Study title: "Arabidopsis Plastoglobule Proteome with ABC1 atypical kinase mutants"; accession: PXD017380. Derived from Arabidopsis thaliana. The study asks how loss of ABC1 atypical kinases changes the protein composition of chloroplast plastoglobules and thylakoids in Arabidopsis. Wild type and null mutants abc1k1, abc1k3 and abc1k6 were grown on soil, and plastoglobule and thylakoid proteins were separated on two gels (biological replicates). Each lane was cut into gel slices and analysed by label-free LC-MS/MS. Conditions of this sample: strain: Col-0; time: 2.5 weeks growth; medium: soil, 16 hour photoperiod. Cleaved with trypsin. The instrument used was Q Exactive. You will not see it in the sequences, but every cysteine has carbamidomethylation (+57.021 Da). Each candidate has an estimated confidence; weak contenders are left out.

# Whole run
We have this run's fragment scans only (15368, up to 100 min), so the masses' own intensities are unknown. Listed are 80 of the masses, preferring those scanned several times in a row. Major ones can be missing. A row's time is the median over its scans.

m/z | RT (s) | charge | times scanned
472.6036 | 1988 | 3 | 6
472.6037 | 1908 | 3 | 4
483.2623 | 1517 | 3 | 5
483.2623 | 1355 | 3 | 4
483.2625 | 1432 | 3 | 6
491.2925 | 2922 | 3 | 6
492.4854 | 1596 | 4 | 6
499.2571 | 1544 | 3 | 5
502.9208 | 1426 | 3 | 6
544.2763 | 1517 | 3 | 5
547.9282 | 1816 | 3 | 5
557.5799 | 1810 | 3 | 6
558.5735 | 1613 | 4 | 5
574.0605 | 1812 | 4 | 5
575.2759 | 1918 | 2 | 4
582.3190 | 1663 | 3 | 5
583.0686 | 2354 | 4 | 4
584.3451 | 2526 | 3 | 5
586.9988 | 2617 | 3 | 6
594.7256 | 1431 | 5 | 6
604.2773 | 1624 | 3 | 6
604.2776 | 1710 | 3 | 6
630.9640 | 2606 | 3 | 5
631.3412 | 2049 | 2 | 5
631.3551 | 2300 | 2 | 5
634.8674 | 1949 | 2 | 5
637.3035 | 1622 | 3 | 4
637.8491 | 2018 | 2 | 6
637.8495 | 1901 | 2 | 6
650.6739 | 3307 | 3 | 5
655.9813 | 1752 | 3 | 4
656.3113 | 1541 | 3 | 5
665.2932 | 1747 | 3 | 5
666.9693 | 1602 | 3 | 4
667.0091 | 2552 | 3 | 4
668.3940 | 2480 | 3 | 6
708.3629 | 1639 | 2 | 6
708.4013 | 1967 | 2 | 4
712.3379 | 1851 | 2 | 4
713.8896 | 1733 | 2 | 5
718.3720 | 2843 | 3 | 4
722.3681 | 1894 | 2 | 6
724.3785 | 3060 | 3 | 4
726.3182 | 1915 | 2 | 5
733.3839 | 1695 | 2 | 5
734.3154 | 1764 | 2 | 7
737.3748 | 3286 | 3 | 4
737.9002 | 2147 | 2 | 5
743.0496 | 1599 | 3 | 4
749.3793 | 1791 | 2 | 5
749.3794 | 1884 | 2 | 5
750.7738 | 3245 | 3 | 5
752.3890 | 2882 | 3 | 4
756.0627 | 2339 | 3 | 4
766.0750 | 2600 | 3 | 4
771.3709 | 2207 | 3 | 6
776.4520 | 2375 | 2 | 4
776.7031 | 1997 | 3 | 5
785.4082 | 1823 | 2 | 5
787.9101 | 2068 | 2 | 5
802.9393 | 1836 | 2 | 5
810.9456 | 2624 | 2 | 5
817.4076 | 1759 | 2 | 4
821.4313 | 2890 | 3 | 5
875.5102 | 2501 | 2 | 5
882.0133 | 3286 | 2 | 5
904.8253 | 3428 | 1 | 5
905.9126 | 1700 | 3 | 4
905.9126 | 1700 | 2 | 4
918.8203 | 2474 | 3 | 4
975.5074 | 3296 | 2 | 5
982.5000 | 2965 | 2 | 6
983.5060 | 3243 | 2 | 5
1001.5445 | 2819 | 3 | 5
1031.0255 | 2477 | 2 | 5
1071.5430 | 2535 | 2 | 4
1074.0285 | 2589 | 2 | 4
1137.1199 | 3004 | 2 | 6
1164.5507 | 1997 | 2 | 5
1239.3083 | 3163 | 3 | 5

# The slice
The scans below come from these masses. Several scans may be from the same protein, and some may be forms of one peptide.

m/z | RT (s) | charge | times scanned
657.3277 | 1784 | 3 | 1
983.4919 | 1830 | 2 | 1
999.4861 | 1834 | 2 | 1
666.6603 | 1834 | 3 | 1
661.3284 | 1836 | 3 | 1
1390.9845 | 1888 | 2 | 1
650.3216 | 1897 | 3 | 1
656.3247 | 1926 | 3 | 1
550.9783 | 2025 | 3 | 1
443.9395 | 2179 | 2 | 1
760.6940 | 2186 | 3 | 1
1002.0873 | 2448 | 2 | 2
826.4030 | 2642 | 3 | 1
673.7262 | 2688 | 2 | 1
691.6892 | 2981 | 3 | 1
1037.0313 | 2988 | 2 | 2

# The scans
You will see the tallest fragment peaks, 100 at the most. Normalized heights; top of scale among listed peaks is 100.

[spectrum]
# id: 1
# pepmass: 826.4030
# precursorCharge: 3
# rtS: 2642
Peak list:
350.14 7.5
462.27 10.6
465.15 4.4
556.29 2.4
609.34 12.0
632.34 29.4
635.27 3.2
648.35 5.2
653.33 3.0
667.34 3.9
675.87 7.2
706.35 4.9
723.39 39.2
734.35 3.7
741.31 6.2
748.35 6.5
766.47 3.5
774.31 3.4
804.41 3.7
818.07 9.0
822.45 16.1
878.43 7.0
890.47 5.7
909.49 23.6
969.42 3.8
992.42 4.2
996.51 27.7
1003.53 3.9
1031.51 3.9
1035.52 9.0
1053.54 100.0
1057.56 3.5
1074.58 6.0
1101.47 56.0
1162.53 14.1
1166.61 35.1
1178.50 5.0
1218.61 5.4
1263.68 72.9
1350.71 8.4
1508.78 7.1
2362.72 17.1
Fragment annotation: y10 = 1053.54; y12 = 1263.68; y6 = 723.39; y11 = 1166.61; y12^2 = 632.34; y9 = 996.51; y8 = 909.49; y7 = 822.45; y5 = 609.34; y4 = 462.27; y10-H2O = 1035.52; y13 = 1350.71; int(DSF) = 350.14; y13^2 = 675.87; y15 = 1508.78; b6 = 741.31; y6-NH3 = 706.35; y13-NH3^2 = 667.34; b8 = 969.42
Proposed peptides:
  YDSFDIEVGTSPLGSSVNFSSLR	0.99
From: Allene oxide synthase, chloroplastic (CYP74A, Q96242)

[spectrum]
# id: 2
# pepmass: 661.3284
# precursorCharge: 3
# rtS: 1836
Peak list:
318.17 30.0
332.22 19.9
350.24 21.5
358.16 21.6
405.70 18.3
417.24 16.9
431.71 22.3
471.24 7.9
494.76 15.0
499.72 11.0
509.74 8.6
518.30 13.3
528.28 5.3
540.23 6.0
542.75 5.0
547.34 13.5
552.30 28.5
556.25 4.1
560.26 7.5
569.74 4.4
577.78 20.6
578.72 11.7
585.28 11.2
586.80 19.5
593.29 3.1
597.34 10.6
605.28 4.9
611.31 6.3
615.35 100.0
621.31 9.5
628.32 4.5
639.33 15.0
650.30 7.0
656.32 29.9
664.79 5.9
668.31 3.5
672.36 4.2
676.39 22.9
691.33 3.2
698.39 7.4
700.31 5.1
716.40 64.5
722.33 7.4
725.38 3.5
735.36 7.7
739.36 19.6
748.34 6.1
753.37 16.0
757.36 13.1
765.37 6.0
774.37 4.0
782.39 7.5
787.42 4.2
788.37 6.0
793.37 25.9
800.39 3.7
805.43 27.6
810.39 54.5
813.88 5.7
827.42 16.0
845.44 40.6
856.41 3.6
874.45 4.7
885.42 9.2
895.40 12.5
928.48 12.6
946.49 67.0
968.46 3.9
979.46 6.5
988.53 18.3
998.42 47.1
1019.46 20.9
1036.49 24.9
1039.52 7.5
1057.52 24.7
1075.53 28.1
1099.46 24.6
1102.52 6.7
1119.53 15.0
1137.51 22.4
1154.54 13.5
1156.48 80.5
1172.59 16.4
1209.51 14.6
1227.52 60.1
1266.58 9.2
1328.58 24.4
Fragment annotation: y6 = 615.35; y9 = 946.49; y7 = 716.40; b7 = 810.39; y8 = 845.44; y10 = 1075.53; b7-NH3 = 793.37; b9 = 1036.49; y10-H2O = 1057.52; b9-NH3 = 1019.46; y11^2 = 586.80; b7^2 = 405.70; y11 = 1172.59; b6 = 753.37; y8-H2O = 827.42; b5 = 639.33; b10-H2O = 1119.53; y5 = 518.30; y9-H2O = 928.48; y6-H2O = 597.34; b5-H2O = 621.31; b11 = 1266.58; b9-H2O^2 = 509.74; b6-H2O = 735.36; b10-H2O^2 = 560.26; y7-H2O = 698.39; b14-H2O^2 = 774.37
Proposed peptides:
  HVLW[+15.9949]SNGPETETPTVGNK	0.55
  H[+15.9949]VLWSNGPETETPTVGNK	0.20
Localization is not certain.
From: Allene oxide synthase, chloroplastic (CYP74A, Q96242), if the peptide is right

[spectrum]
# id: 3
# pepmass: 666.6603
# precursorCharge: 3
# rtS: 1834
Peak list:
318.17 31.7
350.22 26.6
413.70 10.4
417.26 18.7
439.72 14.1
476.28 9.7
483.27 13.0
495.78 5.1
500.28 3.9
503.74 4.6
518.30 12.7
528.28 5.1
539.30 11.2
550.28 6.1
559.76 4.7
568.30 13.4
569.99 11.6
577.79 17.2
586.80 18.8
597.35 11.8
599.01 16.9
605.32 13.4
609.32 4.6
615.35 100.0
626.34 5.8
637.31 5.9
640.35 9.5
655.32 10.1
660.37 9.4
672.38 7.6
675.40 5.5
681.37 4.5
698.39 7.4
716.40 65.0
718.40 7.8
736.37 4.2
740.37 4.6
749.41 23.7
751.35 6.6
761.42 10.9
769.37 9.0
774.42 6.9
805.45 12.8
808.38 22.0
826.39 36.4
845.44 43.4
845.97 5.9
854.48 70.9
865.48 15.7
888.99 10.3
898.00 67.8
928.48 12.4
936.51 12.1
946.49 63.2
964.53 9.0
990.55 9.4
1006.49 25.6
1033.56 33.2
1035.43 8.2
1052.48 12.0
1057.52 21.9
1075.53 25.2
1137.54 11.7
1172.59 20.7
Fragment annotation: y6 = 615.35; y7 = 716.40; y9 = 946.49; y8 = 845.44; b7 = 826.39; b3 = 350.22; y10 = 1075.53; b7-H2O = 808.38; y10-H2O = 1057.52; y11 = 1172.59; y11^2 = 586.80; y11-H2O^2 = 577.79; b4 = 568.30; y5 = 518.30; y9-H2O = 928.48; b9 = 1052.48; y6-H2O = 597.35; b7^2 = 413.70; b5 = 655.32; b6 = 769.37; y7-H2O = 698.39; b6-H2O = 751.35; b4-H2O = 550.28; b5-H2O = 637.31; y5-H2O = 500.28
Proposed peptides:
  HVLW[+31.9898]SNGPETETPTVGNK	0.90
From: Allene oxide synthase, chloroplastic (CYP74A, Q96242)

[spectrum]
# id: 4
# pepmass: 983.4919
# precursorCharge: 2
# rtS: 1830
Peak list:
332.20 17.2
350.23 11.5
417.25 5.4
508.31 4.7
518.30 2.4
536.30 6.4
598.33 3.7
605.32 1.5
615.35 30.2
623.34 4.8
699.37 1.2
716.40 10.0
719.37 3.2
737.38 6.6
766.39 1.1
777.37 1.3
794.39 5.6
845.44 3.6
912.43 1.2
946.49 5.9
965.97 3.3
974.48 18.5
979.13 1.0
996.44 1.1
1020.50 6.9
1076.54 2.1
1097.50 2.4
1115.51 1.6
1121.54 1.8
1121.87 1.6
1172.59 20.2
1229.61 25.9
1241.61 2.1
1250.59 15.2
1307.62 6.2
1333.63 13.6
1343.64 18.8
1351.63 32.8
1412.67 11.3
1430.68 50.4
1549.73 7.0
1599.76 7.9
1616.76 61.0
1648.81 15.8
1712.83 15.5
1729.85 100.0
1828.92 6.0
Against scan 3, this peptide measures about 31.99 Da lighter. Shared peaks include scan 3's b3, y6, y7, y8, y9 and y11. Moved by the same mass: scan 3's b4 to 536.30, b6 to 737.38, b7 to 794.39, b9 to 1020.50.
Fragment annotation: y16 = 1729.85; y15 = 1616.76; y14 = 1430.68; b12 = 1351.63; y6 = 615.35; y12 = 1229.61; y11 = 1172.59; y13 = 1343.64; prec-H2O^2 = 974.48; b15 = 1648.81; y16-NH3 = 1712.83; b11 = 1250.59; b12-H2O = 1333.63; b3 = 350.23; y14-H2O = 1412.67; y7 = 716.40; b14 = 1549.73; b9 = 1020.50; b6 = 737.38; b4 = 536.30; y17 = 1828.92; y9 = 946.49; b7 = 794.39; y4 = 417.25; a4 = 508.31; y6-NH3 = 598.33; y8 = 845.44; b6-H2O = 719.37; b10 = 1121.54; b5-H2O = 605.32; b7-NH3 = 777.37; y7-NH3 = 699.37
Proposed peptides:
  HVLWSNGPETETPTVGNK	0.99
From: Allene oxide synthase, chloroplastic (CYP74A, Q96242)

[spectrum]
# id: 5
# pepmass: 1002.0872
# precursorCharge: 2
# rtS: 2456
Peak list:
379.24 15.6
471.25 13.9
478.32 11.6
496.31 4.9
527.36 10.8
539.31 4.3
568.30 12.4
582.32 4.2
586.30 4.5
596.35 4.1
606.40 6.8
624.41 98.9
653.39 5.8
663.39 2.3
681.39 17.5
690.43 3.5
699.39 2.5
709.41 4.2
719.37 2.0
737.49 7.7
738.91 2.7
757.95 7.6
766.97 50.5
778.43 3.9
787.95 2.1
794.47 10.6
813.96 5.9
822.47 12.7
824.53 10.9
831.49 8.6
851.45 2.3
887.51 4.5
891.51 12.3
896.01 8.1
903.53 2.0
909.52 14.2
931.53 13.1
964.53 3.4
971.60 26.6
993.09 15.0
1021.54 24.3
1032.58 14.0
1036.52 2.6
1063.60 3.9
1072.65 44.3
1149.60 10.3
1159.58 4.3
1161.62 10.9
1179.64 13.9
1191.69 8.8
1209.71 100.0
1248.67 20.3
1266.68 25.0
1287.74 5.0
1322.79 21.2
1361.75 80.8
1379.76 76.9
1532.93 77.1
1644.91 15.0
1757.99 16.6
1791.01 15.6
Fragment annotation: y11 = 1209.71; y6 = 624.41; b12-H2O = 1361.75; y14 = 1532.93; b12 = 1379.76; y14^2 = 766.97; y10 = 1072.65; y9 = 971.60; b11 = 1266.68; y12 = 1322.79; b11-H2O = 1248.67; b6 = 681.39; b16 = 1757.99; int(LPPA) = 379.24; y16 = 1791.01; b15 = 1644.91; prec-H2O^2 = 993.09; b9 = 1032.58; b10 = 1179.64; b4 = 471.25; b8 = 931.53; b5 = 568.30; y8 = 824.53; b10-H2O = 1161.62; y5 = 527.36; b7 = 794.47; y11-H2O = 1191.69; y15^2 = 831.49; y16^2 = 896.01; y7 = 737.49; y14-H2O^2 = 757.95; b15-H2O^2 = 813.96; a6 = 653.39; y16-NH3^2 = 887.51; int(PLIHTF) = 709.41; y11-H2O^2 = 596.35; b14-H2O^2 = 778.43; b13^2 = 738.91; a8 = 903.53
Proposed peptides:
  VIEEPLIHTFSLPPALVK	0.99
From: Allene oxide synthase, chloroplastic (CYP74A, Q96242)

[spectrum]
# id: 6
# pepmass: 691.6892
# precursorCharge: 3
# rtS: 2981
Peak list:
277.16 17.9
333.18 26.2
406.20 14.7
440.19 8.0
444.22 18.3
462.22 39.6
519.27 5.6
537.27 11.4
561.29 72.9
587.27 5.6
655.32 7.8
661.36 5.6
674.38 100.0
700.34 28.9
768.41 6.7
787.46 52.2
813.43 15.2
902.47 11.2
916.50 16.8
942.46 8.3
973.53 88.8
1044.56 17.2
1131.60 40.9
Fragment annotation: y6 = 674.38; y9 = 973.53; y5 = 561.29; y7 = 787.46; y11 = 1131.60; y4 = 462.22; b5 = 700.34; y3 = 333.18; y4-H2O = 444.22; b2 = 277.16; y10 = 1044.56; y8 = 916.50; b6 = 813.43; b3 = 406.20; int(EFFL) = 537.27; b7 = 942.46; int(YEF) = 440.19
Proposed peptides:
  LYEFFLESAGEILVEADK	0.99
From: Allene oxide synthase, chloroplastic (CYP74A, Q96242)

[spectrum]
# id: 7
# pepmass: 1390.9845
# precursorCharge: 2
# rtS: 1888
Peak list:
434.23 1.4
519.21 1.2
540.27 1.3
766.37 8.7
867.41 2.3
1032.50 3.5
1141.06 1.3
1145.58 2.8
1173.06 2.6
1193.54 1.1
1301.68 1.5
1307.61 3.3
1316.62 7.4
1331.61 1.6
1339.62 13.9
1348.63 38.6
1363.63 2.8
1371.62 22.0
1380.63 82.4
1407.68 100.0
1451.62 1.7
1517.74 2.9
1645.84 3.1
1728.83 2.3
Fragment annotation: nothing assigned
Proposed peptides: unknown

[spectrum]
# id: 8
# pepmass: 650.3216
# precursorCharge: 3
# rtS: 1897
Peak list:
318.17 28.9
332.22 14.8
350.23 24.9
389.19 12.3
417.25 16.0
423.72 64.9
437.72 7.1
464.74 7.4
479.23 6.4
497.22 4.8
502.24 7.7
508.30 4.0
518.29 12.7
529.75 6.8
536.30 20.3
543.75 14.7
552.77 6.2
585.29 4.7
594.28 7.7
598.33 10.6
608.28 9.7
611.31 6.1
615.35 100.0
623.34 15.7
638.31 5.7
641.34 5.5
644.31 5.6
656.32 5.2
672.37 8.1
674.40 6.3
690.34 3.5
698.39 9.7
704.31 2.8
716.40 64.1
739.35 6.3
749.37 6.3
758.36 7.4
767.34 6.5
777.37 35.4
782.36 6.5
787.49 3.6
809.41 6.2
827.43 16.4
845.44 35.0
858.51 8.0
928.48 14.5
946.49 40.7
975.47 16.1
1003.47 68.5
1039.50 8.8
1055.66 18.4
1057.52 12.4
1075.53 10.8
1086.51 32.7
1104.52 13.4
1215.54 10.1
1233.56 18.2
Compared with scan 4, the neutral mass is about 17.03 Da lighter. Recurring here: that scan's b4, y4, y6, y7, y8 and y9. Moved by the same mass: that scan's b7 to 777.37, b9 to 1003.47, b10 to 1104.52, b11 to 1233.56.
Fragment annotation: y6 = 615.35; b9 = 1003.47; y7 = 716.40; y9 = 946.49; b7 = 777.37; y8 = 845.44; b10-H2O = 1086.51; b4 = 536.30; b11 = 1233.56; y8-H2O = 827.43; a9 = 975.47; y4 = 417.25; b5 = 623.34; b10-H2O^2 = 543.75; y9-H2O = 928.48; b10 = 1104.52; y5 = 518.29; y10-H2O = 1057.52; b7^2 = 389.19; y10 = 1075.53; y6-NH3 = 598.33; b11-H2O = 1215.54; y7-H2O = 698.39; b11-H2O^2 = 608.28; b9^2 = 502.24; y9-H2O^2 = 464.74; b8^2 = 437.72; y10-NH3^2 = 529.75; b10^2 = 552.77
Proposed peptides:
  HVLWSN[-17.0265]GPETETPTVGNK	0.75
From: Allene oxide synthase, chloroplastic (CYP74A, Q96242), if the peptide is right

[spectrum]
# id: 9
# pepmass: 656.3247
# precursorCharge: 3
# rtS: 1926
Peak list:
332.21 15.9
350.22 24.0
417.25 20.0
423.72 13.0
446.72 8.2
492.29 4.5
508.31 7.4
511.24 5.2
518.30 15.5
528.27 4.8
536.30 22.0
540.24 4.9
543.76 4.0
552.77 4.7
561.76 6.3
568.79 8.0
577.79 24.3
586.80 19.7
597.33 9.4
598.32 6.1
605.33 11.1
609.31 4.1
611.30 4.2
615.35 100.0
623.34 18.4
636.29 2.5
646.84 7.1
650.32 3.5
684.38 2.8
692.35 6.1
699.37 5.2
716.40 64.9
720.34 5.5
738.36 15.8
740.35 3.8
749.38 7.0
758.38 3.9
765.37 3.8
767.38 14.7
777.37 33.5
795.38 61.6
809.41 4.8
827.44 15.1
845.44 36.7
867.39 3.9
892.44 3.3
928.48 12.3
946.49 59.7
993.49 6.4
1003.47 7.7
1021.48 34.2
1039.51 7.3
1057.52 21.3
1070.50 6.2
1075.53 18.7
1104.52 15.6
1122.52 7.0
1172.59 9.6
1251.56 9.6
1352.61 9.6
Against scan 4, the neutral mass is about 0.98 Da heavier. Shared peaks include that scan's b3, b4, y4, y6, y7, y8, y9 and y11. Shifted by that mass: that scan's b6 to 738.36, b7 to 795.38, b9 to 1021.48, b10 to 1122.52, b11 to 1251.56.
Fragment annotation: y6 = 615.35; y7 = 716.40; b7 = 795.38; y9 = 946.49; y8 = 845.44; b9 = 1021.48; b7-H2O = 777.37; y11-H2O^2 = 577.79; b3 = 350.22; b4 = 536.30; y10-H2O = 1057.52; y4 = 417.25; y11^2 = 586.80; y10 = 1075.53; b5 = 623.34; b3-H2O = 332.21; b6 = 738.36; b10-H2O = 1104.52; y5 = 518.30; y8-H2O = 827.44; a7 = 767.38; y9-H2O = 928.48; b5-H2O = 605.33; b12 = 1352.61; y11 = 1172.59; b11 = 1251.56; y6-H2O = 597.33; b8^2 = 446.72; b9-H2O = 1003.47; b10 = 1122.52; a9 = 993.49; b10^2 = 561.76; y6-NH3 = 598.32; b6-H2O = 720.34; b9^2 = 511.24; y7-NH3 = 699.37; b10-H2O^2 = 552.77; prec-H2O^3 = 650.32; b8 = 892.44
Proposed peptides:
  HVLWSN[+0.9840]GPETETPTVGNK	0.99
From: Allene oxide synthase, chloroplastic (CYP74A, Q96242)

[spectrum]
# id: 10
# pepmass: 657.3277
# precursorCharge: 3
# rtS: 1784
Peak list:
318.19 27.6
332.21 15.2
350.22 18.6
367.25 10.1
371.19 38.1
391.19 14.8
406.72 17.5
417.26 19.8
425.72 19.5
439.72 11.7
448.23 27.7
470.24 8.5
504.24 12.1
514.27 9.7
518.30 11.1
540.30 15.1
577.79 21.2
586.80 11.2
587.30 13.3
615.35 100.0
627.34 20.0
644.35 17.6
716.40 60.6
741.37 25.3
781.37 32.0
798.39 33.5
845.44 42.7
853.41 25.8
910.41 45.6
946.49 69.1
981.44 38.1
Compared with scan 4, the neutral mass is about 3.99 Da heavier. The peaks in common include scan 4's b3, y6, y7, y8 and y9. Shifted by that mass: that scan's b4 to 540.30, b6 to 741.37, b7 to 798.39.
Fragment annotation: y6 = 615.35; y9 = 946.49; y7 = 716.40; y8 = 845.44; b6^2 = 371.19; b7 = 798.39; b7-NH3 = 781.37; b8^2 = 448.23; b6 = 741.37; y11-H2O^2 = 577.79; b5 = 627.34; b3 = 350.22; b3-H2O = 332.21; b4 = 540.30; b7-NH3^2 = 391.19; y11^2 isotope = 587.30; b9-NH3^2 = 504.24; b8-NH3^2 = 439.72; y11^2 = 586.80; y5 = 518.30
Proposed peptides:
  HVLW[+3.9949]SNGPETETPTVGNK	0.90
From: Allene oxide synthase, chloroplastic (CYP74A, Q96242)

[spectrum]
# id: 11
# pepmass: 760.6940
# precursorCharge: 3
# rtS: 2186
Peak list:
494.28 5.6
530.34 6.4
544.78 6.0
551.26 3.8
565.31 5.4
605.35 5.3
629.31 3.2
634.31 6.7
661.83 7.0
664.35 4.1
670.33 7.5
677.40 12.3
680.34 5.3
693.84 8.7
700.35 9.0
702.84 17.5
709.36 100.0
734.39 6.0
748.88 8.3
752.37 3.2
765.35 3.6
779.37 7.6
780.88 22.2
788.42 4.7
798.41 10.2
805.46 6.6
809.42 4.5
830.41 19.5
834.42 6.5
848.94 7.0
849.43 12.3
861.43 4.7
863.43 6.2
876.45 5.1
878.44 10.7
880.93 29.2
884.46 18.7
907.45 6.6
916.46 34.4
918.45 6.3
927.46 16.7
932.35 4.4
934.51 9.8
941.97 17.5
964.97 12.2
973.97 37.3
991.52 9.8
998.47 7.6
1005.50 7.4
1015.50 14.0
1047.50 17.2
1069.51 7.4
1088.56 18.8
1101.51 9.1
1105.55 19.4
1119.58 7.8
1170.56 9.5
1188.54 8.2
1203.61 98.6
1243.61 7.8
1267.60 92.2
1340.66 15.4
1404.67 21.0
Fragment annotation: y11-CH4SO = 1203.61; y11 = 1267.60; y18^2 = 973.97; y17^2 = 916.46; y16^2 = 880.93; y14^2 = 780.88; y12 = 1404.67; y15^2 = 830.41; y17-CH4SO^2 = 884.46; y12^2 = 702.84; y18-CH4SO^2 = 941.97; y19^2 = 1047.50; y12-CH4SO = 1340.66; y19-CH4SO^2 = 1015.50; y18-H2O^2 = 964.97; y10 = 1170.56; y12-H2O^2 = 693.84; y14-CH4SO^2 = 748.88; y8 = 998.47; y9 = 1069.51; y9-CH4SO = 1005.50; y16-CH4SO^2 = 848.94; y11^2 = 634.31; y17-H2O^2 = 907.45; y7-CH4SO = 863.43; y6-CH4SO = 734.39; y5-CH4SO = 605.35; y13^2 = 752.37
Proposed peptides:
  ADFDATVGVHPTAAEEFVTM[+15.9949]R	0.99
From: Glutathione reductase, chloroplastic (EMB2360, P42770)

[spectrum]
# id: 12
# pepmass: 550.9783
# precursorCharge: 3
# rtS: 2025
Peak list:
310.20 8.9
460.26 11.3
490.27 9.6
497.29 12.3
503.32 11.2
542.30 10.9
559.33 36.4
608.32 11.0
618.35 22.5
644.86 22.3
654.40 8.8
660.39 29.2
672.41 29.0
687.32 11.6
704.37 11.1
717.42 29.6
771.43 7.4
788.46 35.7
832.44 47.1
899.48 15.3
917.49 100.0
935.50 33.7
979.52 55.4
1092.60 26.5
Fragment annotation: b8 = 979.52; y5 = 559.33; y6 = 672.41; b9 = 1092.60; b12^2 = 704.37; y5-NH3 = 542.30; b8^2 = 490.27
Proposed peptides:
  ISFTHHQKLAPFKP	0.60
From: Palmitoyl-monogalactosyldiacylglycerol delta-7 desaturase, chloroplastic (ADS3, Q949X0), if the peptide is right

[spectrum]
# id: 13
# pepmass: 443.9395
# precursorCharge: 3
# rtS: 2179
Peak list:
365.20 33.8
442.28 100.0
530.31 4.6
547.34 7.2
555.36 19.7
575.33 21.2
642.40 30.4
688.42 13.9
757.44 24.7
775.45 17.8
Fragment annotation: y4 = 442.28; y6 = 642.40; b7-H2O = 757.44; b5 = 575.33; y5 = 555.36; b7 = 775.45; b6 = 688.42; a5 = 547.34
Proposed peptides:
  NLHPLLSIGLPR	0.90
From: Allene oxide synthase, chloroplastic (CYP74A, Q96242)

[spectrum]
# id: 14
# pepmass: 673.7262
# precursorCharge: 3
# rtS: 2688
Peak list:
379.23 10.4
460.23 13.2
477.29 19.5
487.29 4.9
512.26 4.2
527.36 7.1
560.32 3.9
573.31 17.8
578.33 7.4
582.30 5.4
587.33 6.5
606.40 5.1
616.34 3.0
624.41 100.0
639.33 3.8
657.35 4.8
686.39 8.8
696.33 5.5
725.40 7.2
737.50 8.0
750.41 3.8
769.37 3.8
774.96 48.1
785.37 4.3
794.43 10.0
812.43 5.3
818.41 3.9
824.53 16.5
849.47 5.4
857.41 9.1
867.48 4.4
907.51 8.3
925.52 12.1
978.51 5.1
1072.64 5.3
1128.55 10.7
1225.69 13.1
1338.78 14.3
Fragment annotation: y6 = 624.41; y14^2 = 774.96; y9-H2O^2 = 477.29; y8 = 824.53; y12 = 1338.78; int(LPPA) = 379.23; y7 = 737.50; int(PLIH[+15.9949]T) = 578.33; int(PLIH[+15.9949]TF) = 725.40; y5 = 527.36; y10 = 1072.64
Proposed peptides:
  VIEEPLIH[+15.9949]TFSLPPALVK	0.40
From: Allene oxide synthase, chloroplastic (CYP74A, Q96242), if the peptide is right

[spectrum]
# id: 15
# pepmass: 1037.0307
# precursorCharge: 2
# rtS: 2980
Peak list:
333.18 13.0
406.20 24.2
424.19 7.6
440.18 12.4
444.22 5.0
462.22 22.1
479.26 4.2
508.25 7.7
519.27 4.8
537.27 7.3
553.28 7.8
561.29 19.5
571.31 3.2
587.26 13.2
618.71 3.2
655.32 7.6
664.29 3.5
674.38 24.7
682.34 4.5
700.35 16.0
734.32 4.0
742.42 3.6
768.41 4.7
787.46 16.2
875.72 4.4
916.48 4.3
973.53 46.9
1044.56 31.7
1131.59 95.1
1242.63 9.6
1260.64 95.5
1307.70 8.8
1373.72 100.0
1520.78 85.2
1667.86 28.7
The same neutral mass as scan 6, in a different charge state and at about the same time. Shared peaks include scan 6's y3, y4, y5, y6, y7, y9, y10 and y11.
Fragment annotation: y13 = 1373.72; y12 = 1260.64; y11 = 1131.59; y14 = 1520.78; y9 = 973.53; y10 = 1044.56; y15 = 1667.86; y6 = 674.38; b3 = 406.20; y4 = 462.22; y5 = 561.29; y7 = 787.46; y3 = 333.18; y12-H2O = 1242.63; int(EFF) = 424.19; int(EFFL) = 537.27; y4-H2O = 444.22; b5-H2O = 682.34
Proposed peptides:
  LYEFFLESAGEILVEADK	0.99
From: Allene oxide synthase, chloroplastic (CYP74A, Q96242)

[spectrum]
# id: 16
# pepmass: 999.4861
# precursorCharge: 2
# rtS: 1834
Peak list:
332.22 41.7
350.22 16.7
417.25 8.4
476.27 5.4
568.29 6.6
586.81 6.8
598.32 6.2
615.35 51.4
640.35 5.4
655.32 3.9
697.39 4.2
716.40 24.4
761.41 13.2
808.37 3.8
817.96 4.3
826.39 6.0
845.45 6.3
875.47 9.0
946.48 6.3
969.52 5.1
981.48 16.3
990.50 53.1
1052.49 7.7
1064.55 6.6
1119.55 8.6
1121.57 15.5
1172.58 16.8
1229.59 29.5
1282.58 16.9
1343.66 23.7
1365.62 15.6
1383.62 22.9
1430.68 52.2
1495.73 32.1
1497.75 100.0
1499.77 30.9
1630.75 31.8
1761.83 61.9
The same neutral mass as scan 3, at another charge and at about the same time. The peaks in common include that scan's b7, b9, y6, y7, y8, y9, y11 and y11^2.
Fragment annotation: y16 = 1761.83; prec-H2O^2 = 990.50; y14 = 1430.68; y6 = 615.35; b3-H2O = 332.22; y15-H2O = 1630.75; y12 = 1229.59; y7 = 716.40; y13 = 1343.66; b12 = 1383.62; b11 = 1282.58; y11 = 1172.58; b3 = 350.22; b12-H2O = 1365.62; y4 = 417.25; b9 = 1052.49; y11^2 = 586.81; b4 = 568.29; y8 = 845.45; y9 = 946.48; y6-NH3 = 598.32; b7 = 826.39; b5 = 655.32; b7-H2O = 808.37
Proposed peptides:
  HVLW[+31.9898]SNGPETETPTVGNK	0.90
From: Allene oxide synthase, chloroplastic (CYP74A, Q96242)

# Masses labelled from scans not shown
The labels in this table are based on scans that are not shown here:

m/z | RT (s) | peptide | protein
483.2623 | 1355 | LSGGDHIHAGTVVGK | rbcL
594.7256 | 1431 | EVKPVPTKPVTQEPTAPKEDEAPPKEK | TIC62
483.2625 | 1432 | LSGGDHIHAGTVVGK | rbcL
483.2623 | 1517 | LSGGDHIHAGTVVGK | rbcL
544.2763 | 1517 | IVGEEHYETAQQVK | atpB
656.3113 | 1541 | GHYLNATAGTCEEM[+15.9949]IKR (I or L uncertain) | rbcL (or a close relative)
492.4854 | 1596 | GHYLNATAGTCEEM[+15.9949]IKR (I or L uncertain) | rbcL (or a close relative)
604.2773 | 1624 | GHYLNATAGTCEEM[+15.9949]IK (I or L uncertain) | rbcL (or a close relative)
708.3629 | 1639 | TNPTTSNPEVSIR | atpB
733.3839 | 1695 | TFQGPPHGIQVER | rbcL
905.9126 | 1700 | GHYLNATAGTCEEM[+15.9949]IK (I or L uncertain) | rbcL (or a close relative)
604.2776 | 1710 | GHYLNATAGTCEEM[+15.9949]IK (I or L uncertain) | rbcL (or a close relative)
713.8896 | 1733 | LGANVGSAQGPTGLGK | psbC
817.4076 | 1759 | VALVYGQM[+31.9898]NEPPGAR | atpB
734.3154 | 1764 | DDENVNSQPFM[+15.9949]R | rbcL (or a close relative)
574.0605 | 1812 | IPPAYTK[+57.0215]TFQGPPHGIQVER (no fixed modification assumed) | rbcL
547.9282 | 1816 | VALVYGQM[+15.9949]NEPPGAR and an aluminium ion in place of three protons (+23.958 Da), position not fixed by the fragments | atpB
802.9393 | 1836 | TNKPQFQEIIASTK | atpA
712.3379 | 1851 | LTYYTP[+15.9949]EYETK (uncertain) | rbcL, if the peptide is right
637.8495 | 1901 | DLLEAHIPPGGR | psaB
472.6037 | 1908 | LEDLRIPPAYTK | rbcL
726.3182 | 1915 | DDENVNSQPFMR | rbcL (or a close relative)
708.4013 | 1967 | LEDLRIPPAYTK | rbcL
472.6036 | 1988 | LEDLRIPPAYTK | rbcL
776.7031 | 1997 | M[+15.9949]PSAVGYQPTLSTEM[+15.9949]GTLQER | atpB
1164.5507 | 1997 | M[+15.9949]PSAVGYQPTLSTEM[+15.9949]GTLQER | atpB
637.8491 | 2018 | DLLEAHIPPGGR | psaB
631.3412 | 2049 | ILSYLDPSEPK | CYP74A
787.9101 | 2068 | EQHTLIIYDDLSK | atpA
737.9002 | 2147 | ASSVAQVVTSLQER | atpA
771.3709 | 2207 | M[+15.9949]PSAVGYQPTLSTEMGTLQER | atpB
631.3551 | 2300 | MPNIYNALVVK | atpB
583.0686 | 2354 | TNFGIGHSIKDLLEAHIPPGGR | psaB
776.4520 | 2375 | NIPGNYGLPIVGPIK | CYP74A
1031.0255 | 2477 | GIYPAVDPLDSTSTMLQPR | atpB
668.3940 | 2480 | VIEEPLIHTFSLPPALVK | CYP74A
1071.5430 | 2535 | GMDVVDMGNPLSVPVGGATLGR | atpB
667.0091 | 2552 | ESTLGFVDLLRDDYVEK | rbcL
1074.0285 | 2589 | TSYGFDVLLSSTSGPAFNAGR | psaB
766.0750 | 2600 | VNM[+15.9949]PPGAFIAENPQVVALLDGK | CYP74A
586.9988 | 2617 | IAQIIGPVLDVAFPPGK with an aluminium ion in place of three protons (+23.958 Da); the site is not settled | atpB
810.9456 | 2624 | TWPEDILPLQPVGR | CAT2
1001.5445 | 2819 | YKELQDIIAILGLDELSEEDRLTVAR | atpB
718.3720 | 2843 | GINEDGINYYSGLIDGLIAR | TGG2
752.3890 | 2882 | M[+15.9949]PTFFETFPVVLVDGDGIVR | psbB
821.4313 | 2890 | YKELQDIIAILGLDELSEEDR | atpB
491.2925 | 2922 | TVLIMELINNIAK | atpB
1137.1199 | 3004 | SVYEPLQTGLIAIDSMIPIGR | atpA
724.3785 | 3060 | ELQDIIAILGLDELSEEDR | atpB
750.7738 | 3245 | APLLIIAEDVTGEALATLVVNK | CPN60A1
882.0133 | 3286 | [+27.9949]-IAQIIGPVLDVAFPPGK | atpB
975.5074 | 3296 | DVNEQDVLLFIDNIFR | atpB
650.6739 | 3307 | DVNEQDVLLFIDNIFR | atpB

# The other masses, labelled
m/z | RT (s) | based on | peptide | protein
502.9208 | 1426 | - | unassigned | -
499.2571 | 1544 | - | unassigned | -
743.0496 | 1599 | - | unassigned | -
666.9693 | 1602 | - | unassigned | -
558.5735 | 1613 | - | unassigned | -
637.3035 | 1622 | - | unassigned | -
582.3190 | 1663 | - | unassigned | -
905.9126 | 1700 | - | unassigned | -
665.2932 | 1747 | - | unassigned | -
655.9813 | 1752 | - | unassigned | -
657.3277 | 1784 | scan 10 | HVLW[+3.9949]SNGPETETPTVGNK | CYP74A
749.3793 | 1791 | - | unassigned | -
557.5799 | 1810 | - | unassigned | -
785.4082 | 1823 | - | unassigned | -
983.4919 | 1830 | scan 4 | HVLWSNGPETETPTVGNK | CYP74A
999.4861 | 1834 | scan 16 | HVLW[+31.9898]SNGPETETPTVGNK | CYP74A
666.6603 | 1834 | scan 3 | HVLW[+31.9898]SNGPETETPTVGNK | CYP74A
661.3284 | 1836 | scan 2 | HVLW[+15.9949]SNGPETETPTVGNK (uncertain) | CYP74A, if the peptide is right
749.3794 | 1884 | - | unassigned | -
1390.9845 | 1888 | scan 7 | unassigned | -
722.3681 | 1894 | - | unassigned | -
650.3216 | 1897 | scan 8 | HVLWSN[-17.0265]GPETETPTVGNK (uncertain) | CYP74A, if the peptide is right
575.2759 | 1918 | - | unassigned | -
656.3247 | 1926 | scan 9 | HVLWSN[+0.9840]GPETETPTVGNK | CYP74A
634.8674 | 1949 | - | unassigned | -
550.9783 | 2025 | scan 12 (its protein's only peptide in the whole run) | ISFTHHQKLAPFKP (uncertain) | ADS3, if the peptide is right (rests on one peptide)
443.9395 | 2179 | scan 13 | NLHPLLSIGLPR | CYP74A
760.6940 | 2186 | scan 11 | ADFDATVGVHPTAAEEFVTM[+15.9949]R | EMB2360
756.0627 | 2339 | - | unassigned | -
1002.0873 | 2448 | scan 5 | VIEEPLIHTFSLPPALVK | CYP74A
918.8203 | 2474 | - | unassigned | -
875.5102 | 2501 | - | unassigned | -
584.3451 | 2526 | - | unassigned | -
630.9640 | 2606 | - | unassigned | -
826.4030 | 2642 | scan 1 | YDSFDIEVGTSPLGSSVNFSSLR | CYP74A
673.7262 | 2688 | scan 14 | VIEEPLIH[+15.9949]TFSLPPALVK (only a guess) | CYP74A, if the peptide is right
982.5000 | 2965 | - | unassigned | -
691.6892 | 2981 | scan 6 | LYEFFLESAGEILVEADK | CYP74A
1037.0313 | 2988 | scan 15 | LYEFFLESAGEILVEADK | CYP74A
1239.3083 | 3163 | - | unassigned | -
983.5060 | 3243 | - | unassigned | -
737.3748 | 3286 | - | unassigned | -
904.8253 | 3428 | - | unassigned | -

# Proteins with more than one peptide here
- Scans 1, 3, 4, 5, 6, 9, 10, 13, 15 and 16: 5 peptides of Allene oxide synthase, chloroplastic (CYP74A, Q96242). These scans cover residues 250-279, 285-302, 452-469 and 492-514 of its 518 residues. Scans 2, 8 and 14 may belong here too.